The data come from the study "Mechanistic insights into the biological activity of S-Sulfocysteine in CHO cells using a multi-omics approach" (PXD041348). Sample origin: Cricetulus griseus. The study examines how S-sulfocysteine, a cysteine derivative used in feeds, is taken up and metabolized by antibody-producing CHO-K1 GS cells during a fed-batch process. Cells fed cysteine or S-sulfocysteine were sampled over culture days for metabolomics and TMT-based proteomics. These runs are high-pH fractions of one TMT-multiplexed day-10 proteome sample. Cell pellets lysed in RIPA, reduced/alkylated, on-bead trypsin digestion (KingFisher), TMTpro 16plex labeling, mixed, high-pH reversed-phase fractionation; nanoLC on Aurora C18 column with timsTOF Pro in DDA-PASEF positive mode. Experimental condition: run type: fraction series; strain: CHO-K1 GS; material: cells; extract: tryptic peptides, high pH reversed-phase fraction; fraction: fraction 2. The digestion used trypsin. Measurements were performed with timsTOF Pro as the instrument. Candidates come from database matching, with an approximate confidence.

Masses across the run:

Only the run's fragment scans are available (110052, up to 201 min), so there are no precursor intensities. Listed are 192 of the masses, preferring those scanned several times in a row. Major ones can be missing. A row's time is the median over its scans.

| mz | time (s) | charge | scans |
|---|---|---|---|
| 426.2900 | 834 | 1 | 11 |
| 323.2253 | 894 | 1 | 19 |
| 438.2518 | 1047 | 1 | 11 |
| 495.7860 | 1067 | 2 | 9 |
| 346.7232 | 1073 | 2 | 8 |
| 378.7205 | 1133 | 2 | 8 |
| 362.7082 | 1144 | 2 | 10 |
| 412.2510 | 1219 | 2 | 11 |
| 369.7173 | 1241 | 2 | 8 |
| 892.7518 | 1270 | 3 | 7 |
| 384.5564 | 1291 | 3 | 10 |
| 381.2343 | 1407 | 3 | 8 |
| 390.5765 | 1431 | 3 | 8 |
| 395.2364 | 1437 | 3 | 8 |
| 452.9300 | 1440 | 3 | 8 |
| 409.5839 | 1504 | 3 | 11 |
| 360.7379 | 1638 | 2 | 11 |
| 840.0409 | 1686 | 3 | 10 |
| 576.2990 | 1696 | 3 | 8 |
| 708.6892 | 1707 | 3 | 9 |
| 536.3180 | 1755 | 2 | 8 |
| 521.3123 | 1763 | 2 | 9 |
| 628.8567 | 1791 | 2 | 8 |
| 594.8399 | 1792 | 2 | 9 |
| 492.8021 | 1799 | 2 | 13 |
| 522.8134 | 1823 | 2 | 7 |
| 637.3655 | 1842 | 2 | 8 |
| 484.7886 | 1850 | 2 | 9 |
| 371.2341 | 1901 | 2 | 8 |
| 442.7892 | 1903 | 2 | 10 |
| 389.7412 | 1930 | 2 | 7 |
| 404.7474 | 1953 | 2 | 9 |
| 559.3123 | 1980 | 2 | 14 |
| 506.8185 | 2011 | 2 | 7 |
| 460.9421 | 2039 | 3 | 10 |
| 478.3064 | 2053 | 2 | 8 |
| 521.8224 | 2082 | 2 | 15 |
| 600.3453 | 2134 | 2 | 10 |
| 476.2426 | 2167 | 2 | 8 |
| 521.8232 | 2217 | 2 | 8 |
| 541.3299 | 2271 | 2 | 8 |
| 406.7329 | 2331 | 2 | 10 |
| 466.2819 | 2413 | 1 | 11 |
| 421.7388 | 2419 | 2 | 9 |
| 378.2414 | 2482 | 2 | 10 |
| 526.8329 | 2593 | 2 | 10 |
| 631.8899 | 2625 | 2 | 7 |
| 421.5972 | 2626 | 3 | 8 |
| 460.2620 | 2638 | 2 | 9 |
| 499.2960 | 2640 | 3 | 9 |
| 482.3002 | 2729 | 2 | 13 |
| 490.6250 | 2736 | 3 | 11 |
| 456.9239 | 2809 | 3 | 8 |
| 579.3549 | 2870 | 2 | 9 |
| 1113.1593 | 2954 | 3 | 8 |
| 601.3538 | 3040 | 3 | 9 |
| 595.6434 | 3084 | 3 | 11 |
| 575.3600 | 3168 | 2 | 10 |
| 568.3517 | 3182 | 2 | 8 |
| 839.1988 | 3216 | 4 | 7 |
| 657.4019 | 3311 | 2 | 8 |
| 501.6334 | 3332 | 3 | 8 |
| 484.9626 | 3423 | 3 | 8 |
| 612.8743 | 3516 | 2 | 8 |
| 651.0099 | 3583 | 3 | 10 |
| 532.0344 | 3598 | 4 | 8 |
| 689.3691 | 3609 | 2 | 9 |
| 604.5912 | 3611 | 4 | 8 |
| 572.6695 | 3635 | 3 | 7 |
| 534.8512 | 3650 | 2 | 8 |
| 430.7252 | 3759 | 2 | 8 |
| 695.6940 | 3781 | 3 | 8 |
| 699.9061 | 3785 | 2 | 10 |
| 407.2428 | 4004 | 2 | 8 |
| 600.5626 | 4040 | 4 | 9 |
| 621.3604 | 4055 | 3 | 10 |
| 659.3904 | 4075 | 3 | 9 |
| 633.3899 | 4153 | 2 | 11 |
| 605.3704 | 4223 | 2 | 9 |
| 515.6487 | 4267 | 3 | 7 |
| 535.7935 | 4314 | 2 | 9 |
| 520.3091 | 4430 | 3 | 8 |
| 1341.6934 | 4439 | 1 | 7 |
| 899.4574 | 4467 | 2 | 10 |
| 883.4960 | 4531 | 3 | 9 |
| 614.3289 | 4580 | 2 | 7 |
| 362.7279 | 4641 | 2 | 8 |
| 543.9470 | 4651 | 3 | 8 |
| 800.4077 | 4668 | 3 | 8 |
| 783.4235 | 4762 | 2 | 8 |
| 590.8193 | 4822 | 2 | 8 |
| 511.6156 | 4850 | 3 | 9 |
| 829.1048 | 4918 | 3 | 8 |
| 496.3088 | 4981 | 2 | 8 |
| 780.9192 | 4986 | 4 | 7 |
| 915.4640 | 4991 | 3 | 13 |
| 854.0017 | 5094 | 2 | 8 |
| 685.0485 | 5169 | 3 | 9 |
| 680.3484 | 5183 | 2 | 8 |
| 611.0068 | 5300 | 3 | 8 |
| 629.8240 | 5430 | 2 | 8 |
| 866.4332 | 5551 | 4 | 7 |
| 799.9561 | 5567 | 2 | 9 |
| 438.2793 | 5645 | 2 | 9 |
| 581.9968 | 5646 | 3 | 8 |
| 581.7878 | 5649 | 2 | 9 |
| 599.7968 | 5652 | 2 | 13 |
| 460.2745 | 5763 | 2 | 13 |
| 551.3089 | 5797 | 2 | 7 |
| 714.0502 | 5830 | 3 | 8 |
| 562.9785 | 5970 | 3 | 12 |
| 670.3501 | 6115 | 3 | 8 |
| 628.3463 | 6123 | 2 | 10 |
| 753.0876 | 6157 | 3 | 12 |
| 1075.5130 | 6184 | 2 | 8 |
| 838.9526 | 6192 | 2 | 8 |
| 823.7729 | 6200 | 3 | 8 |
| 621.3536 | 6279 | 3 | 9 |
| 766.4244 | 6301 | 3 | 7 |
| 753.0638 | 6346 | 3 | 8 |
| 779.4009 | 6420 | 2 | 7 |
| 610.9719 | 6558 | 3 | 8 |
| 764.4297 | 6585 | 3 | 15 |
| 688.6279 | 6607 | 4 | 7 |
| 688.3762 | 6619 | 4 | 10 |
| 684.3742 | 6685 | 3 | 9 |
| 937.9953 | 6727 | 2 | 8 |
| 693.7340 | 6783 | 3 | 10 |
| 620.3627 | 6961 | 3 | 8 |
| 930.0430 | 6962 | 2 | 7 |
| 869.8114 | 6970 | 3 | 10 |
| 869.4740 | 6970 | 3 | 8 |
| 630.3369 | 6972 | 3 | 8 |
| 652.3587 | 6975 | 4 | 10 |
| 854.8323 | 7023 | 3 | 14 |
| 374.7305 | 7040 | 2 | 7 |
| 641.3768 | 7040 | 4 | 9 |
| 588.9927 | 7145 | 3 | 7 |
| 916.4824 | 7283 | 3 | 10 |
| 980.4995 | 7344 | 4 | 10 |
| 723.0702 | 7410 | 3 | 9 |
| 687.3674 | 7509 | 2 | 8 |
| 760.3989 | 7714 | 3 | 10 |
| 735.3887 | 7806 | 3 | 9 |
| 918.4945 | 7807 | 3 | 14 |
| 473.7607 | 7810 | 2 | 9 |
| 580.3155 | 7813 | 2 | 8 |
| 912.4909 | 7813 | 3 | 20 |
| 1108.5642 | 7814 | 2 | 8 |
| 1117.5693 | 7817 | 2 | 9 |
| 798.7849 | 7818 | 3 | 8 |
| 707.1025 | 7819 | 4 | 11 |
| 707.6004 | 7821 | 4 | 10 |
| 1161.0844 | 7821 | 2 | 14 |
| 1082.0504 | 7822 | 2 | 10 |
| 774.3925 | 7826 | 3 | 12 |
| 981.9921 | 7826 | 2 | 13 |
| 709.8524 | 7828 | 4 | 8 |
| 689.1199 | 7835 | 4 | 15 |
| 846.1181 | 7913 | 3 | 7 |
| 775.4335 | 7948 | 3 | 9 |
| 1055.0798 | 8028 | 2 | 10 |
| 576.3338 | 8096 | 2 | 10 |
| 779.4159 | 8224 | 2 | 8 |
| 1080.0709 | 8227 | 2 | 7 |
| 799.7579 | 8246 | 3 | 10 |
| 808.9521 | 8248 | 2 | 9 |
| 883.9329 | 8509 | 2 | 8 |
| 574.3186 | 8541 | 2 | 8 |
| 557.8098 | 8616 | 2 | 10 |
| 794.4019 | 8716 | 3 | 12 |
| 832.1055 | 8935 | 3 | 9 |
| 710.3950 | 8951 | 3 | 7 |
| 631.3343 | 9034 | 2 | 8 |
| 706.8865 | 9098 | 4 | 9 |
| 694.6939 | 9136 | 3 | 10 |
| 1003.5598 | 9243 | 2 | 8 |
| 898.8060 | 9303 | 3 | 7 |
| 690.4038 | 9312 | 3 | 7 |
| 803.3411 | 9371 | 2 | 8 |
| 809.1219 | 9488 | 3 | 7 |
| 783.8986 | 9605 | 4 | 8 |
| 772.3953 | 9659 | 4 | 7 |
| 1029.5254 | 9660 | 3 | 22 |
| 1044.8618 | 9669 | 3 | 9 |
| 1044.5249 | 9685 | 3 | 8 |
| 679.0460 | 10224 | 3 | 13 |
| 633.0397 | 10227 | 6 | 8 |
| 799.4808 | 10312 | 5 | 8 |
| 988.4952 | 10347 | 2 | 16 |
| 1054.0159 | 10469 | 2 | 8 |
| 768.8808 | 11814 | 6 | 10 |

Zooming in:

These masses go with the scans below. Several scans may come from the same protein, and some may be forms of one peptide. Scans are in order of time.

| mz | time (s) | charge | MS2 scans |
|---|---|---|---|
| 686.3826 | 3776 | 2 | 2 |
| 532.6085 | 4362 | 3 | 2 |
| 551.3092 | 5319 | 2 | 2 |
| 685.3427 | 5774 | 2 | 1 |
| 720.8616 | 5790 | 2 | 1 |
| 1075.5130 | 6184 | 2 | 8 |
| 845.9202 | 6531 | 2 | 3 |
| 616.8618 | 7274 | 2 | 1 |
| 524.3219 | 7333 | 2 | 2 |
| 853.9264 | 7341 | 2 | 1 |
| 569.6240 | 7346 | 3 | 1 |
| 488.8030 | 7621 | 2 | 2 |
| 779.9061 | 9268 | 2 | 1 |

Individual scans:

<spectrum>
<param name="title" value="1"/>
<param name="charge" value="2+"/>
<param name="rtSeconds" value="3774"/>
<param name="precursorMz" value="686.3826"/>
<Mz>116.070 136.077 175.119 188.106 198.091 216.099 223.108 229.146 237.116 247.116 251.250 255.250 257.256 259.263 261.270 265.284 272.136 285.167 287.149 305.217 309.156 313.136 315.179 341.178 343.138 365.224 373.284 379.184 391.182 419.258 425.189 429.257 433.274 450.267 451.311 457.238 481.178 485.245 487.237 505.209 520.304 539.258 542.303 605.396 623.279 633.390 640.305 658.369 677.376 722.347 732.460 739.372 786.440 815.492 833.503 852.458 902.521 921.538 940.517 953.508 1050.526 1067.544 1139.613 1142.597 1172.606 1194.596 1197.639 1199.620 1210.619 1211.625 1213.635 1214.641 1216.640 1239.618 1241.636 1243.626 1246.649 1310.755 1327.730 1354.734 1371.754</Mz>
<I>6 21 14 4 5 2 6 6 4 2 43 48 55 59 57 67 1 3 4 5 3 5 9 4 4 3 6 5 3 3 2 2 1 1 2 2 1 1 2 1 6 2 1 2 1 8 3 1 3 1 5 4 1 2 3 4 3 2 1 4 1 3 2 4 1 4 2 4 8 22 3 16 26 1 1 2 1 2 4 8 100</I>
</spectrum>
Fragment assignments: 175.119 y1, 539.258 y4, 640.305 y5, 739.372 y6, 852.458 y7, 953.508 y8, 419.258 b1, 520.304 b2, 633.390 b3, 732.460 b4, 833.503 b5, 1197.639 b8, 272.136 y2-17, 623.279 y5-17, 722.347 y6-17, 815.492 b5-18, 902.521 b6-18, 605.396 a3, 677.376 precursor-18^2, 1371.754 precursor, 136.077 imm. Y, 305.217 intact tag
Proposed peptide: (tmtpro)-NTIVTSYNR
Reliability: 0.90
Competing matches: none

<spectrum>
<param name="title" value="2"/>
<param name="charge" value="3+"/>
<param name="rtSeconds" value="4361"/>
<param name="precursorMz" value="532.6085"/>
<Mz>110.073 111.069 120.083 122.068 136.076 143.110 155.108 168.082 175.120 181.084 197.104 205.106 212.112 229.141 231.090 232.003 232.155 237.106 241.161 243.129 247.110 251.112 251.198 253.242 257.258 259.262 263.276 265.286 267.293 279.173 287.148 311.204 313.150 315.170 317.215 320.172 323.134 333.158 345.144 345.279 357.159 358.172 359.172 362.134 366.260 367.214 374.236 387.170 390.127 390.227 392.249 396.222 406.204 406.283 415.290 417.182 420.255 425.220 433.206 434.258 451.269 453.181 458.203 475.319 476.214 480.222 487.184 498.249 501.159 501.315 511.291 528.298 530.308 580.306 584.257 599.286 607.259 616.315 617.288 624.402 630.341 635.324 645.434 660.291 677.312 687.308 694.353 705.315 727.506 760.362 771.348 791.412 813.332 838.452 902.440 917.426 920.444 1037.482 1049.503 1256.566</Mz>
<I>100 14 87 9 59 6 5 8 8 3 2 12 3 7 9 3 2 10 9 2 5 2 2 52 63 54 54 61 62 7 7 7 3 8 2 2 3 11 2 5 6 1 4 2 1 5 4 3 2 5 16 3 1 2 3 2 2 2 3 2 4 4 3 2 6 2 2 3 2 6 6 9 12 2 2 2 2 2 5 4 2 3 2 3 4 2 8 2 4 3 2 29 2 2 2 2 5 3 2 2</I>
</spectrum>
Fragment assignments: 175.120 y1, 451.269 y3, 580.306 y4, 694.353 y5, 791.412 y6, 920.444 y7, 392.249 b1, 902.440 y7-18, 1049.503 y8-18, 511.291 b2-18, 501.315 a2, 110.073 imm. H, 120.083 imm. F, 136.076 imm. Y
Proposed peptide: (tmtpro)-SHFEPNEYIR
Reliability: 0.70
Competing matches: none

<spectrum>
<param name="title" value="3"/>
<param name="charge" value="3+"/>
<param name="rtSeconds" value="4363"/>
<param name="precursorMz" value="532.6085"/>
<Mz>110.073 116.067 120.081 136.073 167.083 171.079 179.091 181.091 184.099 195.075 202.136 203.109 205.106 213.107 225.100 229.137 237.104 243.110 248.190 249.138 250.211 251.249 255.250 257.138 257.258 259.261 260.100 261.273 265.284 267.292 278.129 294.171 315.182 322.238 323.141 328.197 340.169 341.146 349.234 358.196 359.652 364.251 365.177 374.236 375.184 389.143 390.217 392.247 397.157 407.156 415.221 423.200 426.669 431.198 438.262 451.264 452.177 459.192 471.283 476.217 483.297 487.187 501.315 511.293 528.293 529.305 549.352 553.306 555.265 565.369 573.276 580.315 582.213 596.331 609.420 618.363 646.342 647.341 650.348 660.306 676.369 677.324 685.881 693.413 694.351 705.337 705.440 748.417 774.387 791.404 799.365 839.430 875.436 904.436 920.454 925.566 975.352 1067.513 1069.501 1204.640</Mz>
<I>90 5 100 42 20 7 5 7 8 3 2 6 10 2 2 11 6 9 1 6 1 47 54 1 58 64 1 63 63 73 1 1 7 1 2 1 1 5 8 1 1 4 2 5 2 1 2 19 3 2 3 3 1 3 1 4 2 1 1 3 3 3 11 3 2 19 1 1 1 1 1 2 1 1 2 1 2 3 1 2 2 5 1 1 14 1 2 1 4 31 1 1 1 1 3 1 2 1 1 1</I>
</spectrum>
Fragment assignments: 451.264 y3, 580.315 y4, 694.351 y5, 791.404 y6, 920.454 y7, 1067.513 y8, 392.247 b1, 529.305 b2, 676.369 b3, 573.276 b7^2, 677.324 y5-17, 774.387 y6-17, 511.293 b2-18, 364.251 a1, 501.315 a2, 341.146 internal-EPN, 389.143 internal-NEY-18, 407.156 internal-NEY, 110.073 imm. H, 120.081 imm. F, 136.073 imm. Y
Proposed peptide: (tmtpro)-SHFEPNEYIR
Reliability: 0.85
Competing matches: none

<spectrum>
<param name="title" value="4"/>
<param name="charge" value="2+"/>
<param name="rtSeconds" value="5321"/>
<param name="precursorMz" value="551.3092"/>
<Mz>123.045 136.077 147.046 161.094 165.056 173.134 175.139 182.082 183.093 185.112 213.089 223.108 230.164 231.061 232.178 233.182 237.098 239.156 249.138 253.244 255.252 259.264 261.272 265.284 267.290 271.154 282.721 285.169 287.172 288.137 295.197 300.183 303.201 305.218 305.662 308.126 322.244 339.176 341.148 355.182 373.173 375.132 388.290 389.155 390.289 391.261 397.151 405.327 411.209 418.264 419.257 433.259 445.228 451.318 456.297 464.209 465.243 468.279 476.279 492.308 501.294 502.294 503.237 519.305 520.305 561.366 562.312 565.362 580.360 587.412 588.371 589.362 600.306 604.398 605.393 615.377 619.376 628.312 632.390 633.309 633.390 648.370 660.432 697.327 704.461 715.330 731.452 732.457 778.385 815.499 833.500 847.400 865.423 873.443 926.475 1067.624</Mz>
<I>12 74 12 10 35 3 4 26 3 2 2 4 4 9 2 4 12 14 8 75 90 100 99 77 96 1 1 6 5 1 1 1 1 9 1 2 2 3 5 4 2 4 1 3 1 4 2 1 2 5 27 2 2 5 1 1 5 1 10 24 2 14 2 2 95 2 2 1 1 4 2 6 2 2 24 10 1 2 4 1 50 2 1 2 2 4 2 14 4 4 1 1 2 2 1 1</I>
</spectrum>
Against scan 1, the neutral mass is about 270.15 Da lighter. Shared peaks include that scan's b1, b2, b3, b4 and b5.
Fragment assignments: 182.082 y1, 419.257 b1, 520.305 b2, 633.390 b3, 732.457 b4, 833.500 b5, 502.294 b2-18, 615.377 b3-18, 815.499 b5-18, 391.261 a1, 492.308 a2, 605.393 a3, 704.461 a4, 136.077 imm. Y
Proposed peptide: (tmtpro)-NTIVTSY
Reliability: 0.95
Competing matches: none

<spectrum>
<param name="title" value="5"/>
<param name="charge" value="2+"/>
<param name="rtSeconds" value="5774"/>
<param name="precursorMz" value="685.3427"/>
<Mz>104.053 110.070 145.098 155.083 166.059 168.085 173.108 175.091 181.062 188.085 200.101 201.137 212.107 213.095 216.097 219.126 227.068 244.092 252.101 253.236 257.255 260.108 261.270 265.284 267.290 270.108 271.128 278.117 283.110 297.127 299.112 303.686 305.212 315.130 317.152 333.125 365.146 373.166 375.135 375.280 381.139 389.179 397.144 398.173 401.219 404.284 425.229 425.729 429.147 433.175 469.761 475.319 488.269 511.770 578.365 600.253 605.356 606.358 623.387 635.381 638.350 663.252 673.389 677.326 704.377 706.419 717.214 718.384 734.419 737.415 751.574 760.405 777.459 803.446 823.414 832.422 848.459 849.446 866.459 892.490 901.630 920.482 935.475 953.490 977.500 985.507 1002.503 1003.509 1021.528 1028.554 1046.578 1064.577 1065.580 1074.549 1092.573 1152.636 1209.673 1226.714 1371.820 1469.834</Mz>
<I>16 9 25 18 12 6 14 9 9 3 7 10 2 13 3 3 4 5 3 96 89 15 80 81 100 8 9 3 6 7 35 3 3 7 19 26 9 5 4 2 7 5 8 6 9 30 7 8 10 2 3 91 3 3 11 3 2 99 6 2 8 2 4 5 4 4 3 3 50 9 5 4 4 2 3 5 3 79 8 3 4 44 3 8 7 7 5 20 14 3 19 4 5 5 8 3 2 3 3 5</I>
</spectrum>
Fragment assignments: 278.117 y2, 404.284 b1, 475.319 b2, 606.358 b3, 734.419 b4, 849.446 b5, 920.482 b6, 1021.528 b7, 1092.573 b8, 260.108 y2-18, 433.175 y4-17, 832.422 b5-17, 1003.509 b7-18, 1074.549 b8-18, 578.365 a3, 706.419 a4, 892.490 a6, 1064.577 a8, 315.130 internal-QDA, 375.135 internal-MQD, 104.053 imm. M, 305.212 intact tag
Proposed peptide: (tmtpro)-VAMQDATAQM
Reliability: 0.99
Competing matches: none

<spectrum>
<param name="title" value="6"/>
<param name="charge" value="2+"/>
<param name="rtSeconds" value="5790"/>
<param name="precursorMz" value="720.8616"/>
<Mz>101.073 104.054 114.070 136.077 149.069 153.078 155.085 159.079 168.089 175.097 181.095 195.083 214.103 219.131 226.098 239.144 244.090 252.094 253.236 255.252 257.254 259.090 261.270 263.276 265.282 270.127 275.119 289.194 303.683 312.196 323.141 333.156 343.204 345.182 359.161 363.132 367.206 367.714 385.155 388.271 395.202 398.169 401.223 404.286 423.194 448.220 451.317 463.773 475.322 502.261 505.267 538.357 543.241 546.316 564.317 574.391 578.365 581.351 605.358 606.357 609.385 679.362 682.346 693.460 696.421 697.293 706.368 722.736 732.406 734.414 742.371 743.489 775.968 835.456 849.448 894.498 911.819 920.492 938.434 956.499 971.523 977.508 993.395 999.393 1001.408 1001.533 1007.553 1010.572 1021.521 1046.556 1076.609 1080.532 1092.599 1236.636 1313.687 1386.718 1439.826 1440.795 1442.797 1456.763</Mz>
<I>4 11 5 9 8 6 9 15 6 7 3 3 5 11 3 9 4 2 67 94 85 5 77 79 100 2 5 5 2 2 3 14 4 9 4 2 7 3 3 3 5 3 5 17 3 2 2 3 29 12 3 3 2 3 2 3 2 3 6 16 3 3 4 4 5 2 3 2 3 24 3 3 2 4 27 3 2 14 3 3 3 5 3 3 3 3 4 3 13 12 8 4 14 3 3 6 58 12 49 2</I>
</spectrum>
Compared with scan 5, the neutral mass is about 71.04 Da heavier. The peaks in common include scan 5's b1, b2, b3, b4, b5, b6 and b7.
Fragment assignments: 404.286 b1, 475.322 b2, 606.357 b3, 734.414 b4, 849.448 b5, 920.492 b6, 1021.521 b7, 578.365 a3, 104.054 imm. M
Proposed peptide: (tmtpro)-VAMQDATAQMA
Reliability: 0.65
Competing matches: none

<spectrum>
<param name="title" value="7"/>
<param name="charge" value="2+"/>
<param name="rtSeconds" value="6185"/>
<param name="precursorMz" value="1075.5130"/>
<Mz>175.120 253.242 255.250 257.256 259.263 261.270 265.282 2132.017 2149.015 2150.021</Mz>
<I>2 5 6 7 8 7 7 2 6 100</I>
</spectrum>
Fragment assignments: 175.120 y1, 2150.021 precursor
Proposed peptide: (tmtpro)-VGLIGSC(cam)TNSSYEDMGR
Reliability: 0.60
Competing matches: none

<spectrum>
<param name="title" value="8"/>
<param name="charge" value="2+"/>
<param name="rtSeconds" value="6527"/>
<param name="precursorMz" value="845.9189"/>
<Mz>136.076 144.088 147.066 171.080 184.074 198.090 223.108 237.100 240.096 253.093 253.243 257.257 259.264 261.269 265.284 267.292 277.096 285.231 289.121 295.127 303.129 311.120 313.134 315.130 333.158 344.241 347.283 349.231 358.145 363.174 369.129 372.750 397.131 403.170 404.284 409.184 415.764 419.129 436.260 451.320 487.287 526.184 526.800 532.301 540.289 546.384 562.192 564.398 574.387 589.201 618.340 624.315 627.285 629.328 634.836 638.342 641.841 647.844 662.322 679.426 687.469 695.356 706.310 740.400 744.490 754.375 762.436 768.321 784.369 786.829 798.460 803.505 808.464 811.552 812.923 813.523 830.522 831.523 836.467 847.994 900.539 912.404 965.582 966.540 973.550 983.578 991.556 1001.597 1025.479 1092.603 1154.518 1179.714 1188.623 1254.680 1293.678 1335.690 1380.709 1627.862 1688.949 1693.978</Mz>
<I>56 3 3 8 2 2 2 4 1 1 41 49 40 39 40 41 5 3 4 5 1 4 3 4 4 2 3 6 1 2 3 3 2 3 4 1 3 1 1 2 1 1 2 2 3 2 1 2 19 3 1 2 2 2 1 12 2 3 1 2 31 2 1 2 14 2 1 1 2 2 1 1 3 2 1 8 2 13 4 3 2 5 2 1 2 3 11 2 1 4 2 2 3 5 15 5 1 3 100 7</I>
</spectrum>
Fragment assignments: 311.120 y2, 404.284 b1, 574.387 b3, 687.469 b4, 744.490 b5, 831.523 b6, 991.556 b7, 1092.603 b8, 1293.678 b10, 1380.709 b11, 973.550 b7-18, 1188.623 b9-18, 303.129 internal-TNS, 136.076 imm. Y
Proposed peptide: (tmtpro)-VGLIGSC(cam)TNSSYE
Reliability: 0.99
Competing matches: none

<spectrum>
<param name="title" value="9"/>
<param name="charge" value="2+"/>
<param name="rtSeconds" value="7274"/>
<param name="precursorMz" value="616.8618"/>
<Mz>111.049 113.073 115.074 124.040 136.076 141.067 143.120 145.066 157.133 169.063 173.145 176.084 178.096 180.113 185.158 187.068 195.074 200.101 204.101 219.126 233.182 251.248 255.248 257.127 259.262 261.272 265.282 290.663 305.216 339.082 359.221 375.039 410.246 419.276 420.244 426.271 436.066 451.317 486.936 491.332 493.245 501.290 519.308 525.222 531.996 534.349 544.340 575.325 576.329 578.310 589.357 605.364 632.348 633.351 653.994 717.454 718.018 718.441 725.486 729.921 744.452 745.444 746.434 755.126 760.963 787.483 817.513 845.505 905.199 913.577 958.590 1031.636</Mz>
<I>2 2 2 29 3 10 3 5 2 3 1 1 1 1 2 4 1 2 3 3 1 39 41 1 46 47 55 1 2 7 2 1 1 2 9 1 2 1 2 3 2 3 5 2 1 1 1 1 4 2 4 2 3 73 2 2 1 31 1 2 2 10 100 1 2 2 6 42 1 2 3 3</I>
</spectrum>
Fragment assignments: 204.101 y2, 420.244 b1, 519.308 b2, 576.329 b3, 633.351 b4, 746.434 b5, 845.505 b6, 958.590 b7, 187.068 y2-17, 718.441 a5, 817.513 a6, 305.216 intact tag
Proposed peptide: (tmtpro)-DVGGIVLANA
Reliability: 0.99
Competing matches: none

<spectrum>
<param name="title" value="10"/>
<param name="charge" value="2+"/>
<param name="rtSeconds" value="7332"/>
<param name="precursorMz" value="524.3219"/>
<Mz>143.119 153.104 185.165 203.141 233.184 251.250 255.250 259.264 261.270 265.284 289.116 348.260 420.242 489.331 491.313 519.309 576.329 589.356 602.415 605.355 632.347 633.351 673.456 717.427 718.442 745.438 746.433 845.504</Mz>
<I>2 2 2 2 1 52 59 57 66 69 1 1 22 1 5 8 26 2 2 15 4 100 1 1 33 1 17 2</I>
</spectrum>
Compared with scan 9, this peptide measures about 185.08 Da lighter. Shared peaks include that scan's b1, b2, b3, b4, b5 and b6.
Fragment assignments: 203.141 y2, 420.242 b1, 519.309 b2, 576.329 b3, 633.351 b4, 746.433 b5, 845.504 b6, 491.313 a2, 605.355 a4, 718.442 a5
Proposed peptide: (tmtpro)-DVGGIVLA
Reliability: 0.99
Competing matches: none

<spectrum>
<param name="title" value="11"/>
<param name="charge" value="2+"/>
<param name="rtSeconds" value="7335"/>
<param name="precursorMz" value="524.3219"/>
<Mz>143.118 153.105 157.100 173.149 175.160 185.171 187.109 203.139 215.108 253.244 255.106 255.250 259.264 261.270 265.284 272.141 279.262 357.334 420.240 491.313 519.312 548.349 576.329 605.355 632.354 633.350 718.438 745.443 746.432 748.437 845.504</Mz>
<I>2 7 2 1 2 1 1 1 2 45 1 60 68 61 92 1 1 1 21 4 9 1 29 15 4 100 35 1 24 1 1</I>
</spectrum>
The same precursor as scan 10 and at about the same time. The peaks in common include scan 10's b1, b2, b3, b4, b5, b6 and y2.
Fragment assignments: 203.139 y2, 420.240 b1, 519.312 b2, 576.329 b3, 633.350 b4, 746.432 b5, 845.504 b6, 491.313 a2, 605.355 a4, 718.438 a5
Proposed peptide: (tmtpro)-DVGGIVLA
Reliability: 0.98
Competing matches: none

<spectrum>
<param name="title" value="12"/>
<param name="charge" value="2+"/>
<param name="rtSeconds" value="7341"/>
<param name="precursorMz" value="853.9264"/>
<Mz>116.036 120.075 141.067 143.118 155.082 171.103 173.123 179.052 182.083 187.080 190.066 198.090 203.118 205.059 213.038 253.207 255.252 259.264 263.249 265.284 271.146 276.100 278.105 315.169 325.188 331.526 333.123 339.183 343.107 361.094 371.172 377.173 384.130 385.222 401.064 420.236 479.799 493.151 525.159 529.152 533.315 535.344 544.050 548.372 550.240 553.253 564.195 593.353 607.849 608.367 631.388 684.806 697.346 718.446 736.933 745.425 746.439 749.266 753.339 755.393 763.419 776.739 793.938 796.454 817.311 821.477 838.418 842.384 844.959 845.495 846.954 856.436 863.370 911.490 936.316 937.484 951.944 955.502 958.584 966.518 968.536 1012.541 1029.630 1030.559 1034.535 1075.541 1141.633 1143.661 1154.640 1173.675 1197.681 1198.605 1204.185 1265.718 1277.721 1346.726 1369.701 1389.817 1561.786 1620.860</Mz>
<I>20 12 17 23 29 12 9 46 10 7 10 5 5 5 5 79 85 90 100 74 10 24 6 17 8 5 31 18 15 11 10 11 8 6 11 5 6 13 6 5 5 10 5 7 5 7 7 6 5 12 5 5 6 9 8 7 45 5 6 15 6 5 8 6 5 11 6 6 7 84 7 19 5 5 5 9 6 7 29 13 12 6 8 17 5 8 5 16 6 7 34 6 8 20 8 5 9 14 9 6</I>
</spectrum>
Relative to scan 9, this peptide measures about 474.13 Da heavier. The peaks in common include that scan's b1, b5, b6 and b7.
Fragment assignments: 179.052 y1, 276.100 y2, 333.123 y3, 493.151 y4, 564.195 y5, 749.266 y7, 420.236 b1, 746.439 b5, 845.495 b6, 958.584 b7, 1029.630 b8, 1143.661 b9, 1197.681 b10-17
Proposed peptide: (tmtpro)-DVGGIVLANAC(cam)GPC(cam)
Reliability: 0.99
Competing matches: none

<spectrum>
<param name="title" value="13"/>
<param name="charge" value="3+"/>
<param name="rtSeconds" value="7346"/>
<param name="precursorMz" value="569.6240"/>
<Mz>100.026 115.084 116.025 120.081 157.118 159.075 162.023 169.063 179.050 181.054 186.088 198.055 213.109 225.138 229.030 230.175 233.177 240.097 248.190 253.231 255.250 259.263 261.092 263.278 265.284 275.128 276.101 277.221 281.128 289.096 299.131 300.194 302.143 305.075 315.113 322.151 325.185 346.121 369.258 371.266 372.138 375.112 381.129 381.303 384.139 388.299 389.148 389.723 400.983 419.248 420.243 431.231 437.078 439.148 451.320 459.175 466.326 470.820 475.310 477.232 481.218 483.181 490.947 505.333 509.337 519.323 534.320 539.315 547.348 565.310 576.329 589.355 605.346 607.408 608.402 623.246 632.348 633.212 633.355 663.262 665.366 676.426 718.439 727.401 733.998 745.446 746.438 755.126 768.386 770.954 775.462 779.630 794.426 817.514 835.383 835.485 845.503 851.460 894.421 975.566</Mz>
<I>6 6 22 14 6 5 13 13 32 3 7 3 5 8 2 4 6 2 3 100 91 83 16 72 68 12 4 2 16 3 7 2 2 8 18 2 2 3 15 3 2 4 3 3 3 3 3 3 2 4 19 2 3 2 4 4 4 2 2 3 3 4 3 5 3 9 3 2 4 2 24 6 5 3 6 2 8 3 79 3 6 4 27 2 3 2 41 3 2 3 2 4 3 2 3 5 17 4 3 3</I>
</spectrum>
Same neutral mass as scan 12, at another charge and at about the same time. Shared peaks include that scan's b1, b5, b6, y1 and y2.
Fragment assignments: 179.050 y1, 276.101 y2, 420.243 b1, 576.329 b3, 633.355 b4, 746.438 b5, 845.503 b6, 315.113 y3-18, 718.439 a5, 817.514 a6
Proposed peptide: (tmtpro)-DVGGIVLANAC(cam)GPC(cam)
Reliability: 0.99
Competing matches: none

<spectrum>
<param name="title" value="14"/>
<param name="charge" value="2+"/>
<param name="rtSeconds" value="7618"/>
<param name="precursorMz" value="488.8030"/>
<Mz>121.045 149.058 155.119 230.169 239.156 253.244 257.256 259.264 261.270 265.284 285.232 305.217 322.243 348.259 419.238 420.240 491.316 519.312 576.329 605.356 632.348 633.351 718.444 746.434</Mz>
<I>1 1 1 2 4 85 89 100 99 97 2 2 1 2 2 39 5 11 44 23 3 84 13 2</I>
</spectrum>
Compared with scan 10, the neutral mass is about 71.04 Da lighter. Shared peaks include scan 10's b1, b2, b3, b4 and b5.
Fragment assignments: 420.240 b1, 519.312 b2, 576.329 b3, 633.351 b4, 746.434 b5, 491.316 a2, 605.356 a4, 718.444 a5
Proposed peptide: (tmtpro)-DVGGIVL
Reliability: 0.95
Competing matches: none

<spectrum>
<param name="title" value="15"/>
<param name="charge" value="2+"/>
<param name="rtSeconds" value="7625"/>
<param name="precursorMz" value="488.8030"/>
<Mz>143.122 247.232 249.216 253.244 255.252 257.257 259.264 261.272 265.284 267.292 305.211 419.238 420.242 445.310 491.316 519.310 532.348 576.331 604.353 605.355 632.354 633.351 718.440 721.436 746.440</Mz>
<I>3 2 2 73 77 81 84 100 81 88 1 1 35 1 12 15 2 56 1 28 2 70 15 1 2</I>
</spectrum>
Same precursor as scan 14 and at about the same time. The peaks in common include scan 14's b1, b2, b3, b4 and b5.
Fragment assignments: 420.242 b1, 519.310 b2, 576.331 b3, 633.351 b4, 746.440 b5, 491.316 a2, 605.355 a4, 718.440 a5
Proposed peptide: (tmtpro)-DVGGIVL
Reliability: 0.95
Competing matches: none

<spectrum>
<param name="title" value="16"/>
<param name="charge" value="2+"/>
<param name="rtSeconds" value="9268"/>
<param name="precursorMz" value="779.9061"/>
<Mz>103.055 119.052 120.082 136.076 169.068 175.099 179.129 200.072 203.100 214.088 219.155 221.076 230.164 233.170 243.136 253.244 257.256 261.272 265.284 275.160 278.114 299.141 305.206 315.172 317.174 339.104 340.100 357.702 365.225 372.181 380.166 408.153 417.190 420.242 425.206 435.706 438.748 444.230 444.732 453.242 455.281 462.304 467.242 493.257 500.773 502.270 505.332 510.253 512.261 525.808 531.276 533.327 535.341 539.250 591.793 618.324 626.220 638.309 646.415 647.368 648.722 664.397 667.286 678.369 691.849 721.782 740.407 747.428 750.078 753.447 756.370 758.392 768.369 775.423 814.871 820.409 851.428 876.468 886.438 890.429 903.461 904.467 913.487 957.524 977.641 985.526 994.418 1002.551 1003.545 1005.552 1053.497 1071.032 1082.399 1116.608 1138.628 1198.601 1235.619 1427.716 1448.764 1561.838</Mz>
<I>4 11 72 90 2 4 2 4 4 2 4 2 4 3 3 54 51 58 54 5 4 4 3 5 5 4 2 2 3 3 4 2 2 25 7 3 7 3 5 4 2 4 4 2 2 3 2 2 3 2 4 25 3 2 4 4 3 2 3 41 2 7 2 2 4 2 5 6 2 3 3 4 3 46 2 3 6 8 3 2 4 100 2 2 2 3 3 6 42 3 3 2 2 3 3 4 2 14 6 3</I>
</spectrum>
Fragment assignments: 420.242 b1, 533.327 b2, 647.368 b3, 775.423 b4, 904.467 b5, 1003.545 b6, 1427.716 b9, 539.250 y4-17, 758.392 b4-17, 985.526 b6-18, 505.332 a2, 747.428 a4, 278.114 internal-YN, 120.082 imm. F, 136.076 imm. Y
Proposed peptide: (tmtpro)-DINQEVYNFL
Reliability: 0.98
Competing matches: none

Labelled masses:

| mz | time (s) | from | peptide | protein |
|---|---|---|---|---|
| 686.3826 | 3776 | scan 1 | (tmtpro)-NTIVTSYNR | Aco2 |
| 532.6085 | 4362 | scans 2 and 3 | (tmtpro)-SHFEPNEYIR | Aco2 |
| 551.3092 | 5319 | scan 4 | (tmtpro)-NTIVTSY | Aco2 |
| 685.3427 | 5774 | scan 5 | (tmtpro)-VAMQDATAQM | Aco2 |
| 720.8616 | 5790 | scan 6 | (tmtpro)-VAMQDATAQMA (uncertain) | Aco2, if the peptide is right |
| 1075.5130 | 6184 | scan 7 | (tmtpro)-VGLIGSC(cam)TNSSYEDMGR (uncertain) | Aco2, if the peptide is right |
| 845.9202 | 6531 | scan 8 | (tmtpro)-VGLIGSC(cam)TNSSYE | Aco2 |
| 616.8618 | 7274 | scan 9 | (tmtpro)-DVGGIVLANA | Aco2 |
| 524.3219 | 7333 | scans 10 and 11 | (tmtpro)-DVGGIVLA | Aco2 |
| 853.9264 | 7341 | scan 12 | (tmtpro)-DVGGIVLANAC(cam)GPC(cam) | Aco2 |
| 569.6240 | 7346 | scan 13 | (tmtpro)-DVGGIVLANAC(cam)GPC(cam) | Aco2 |
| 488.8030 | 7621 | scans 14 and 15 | (tmtpro)-DVGGIVL | Aco2 |
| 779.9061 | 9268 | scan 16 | (tmtpro)-DINQEVYNFL | Aco2 |

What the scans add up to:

- Scans 1, 3, 4, 5, 8, 9, 10, 11, 12, 13, 14, 15 and 16: 10 peptides of Aconitate hydratase, mitochondrial (Aco2, A0A8C2QP39). These scans cover residues 43-52, 104-113, 153-162, 387-399, 446-459 and 474-482 of its 788 residues. Scans 2, 6 and 7 may belong here too.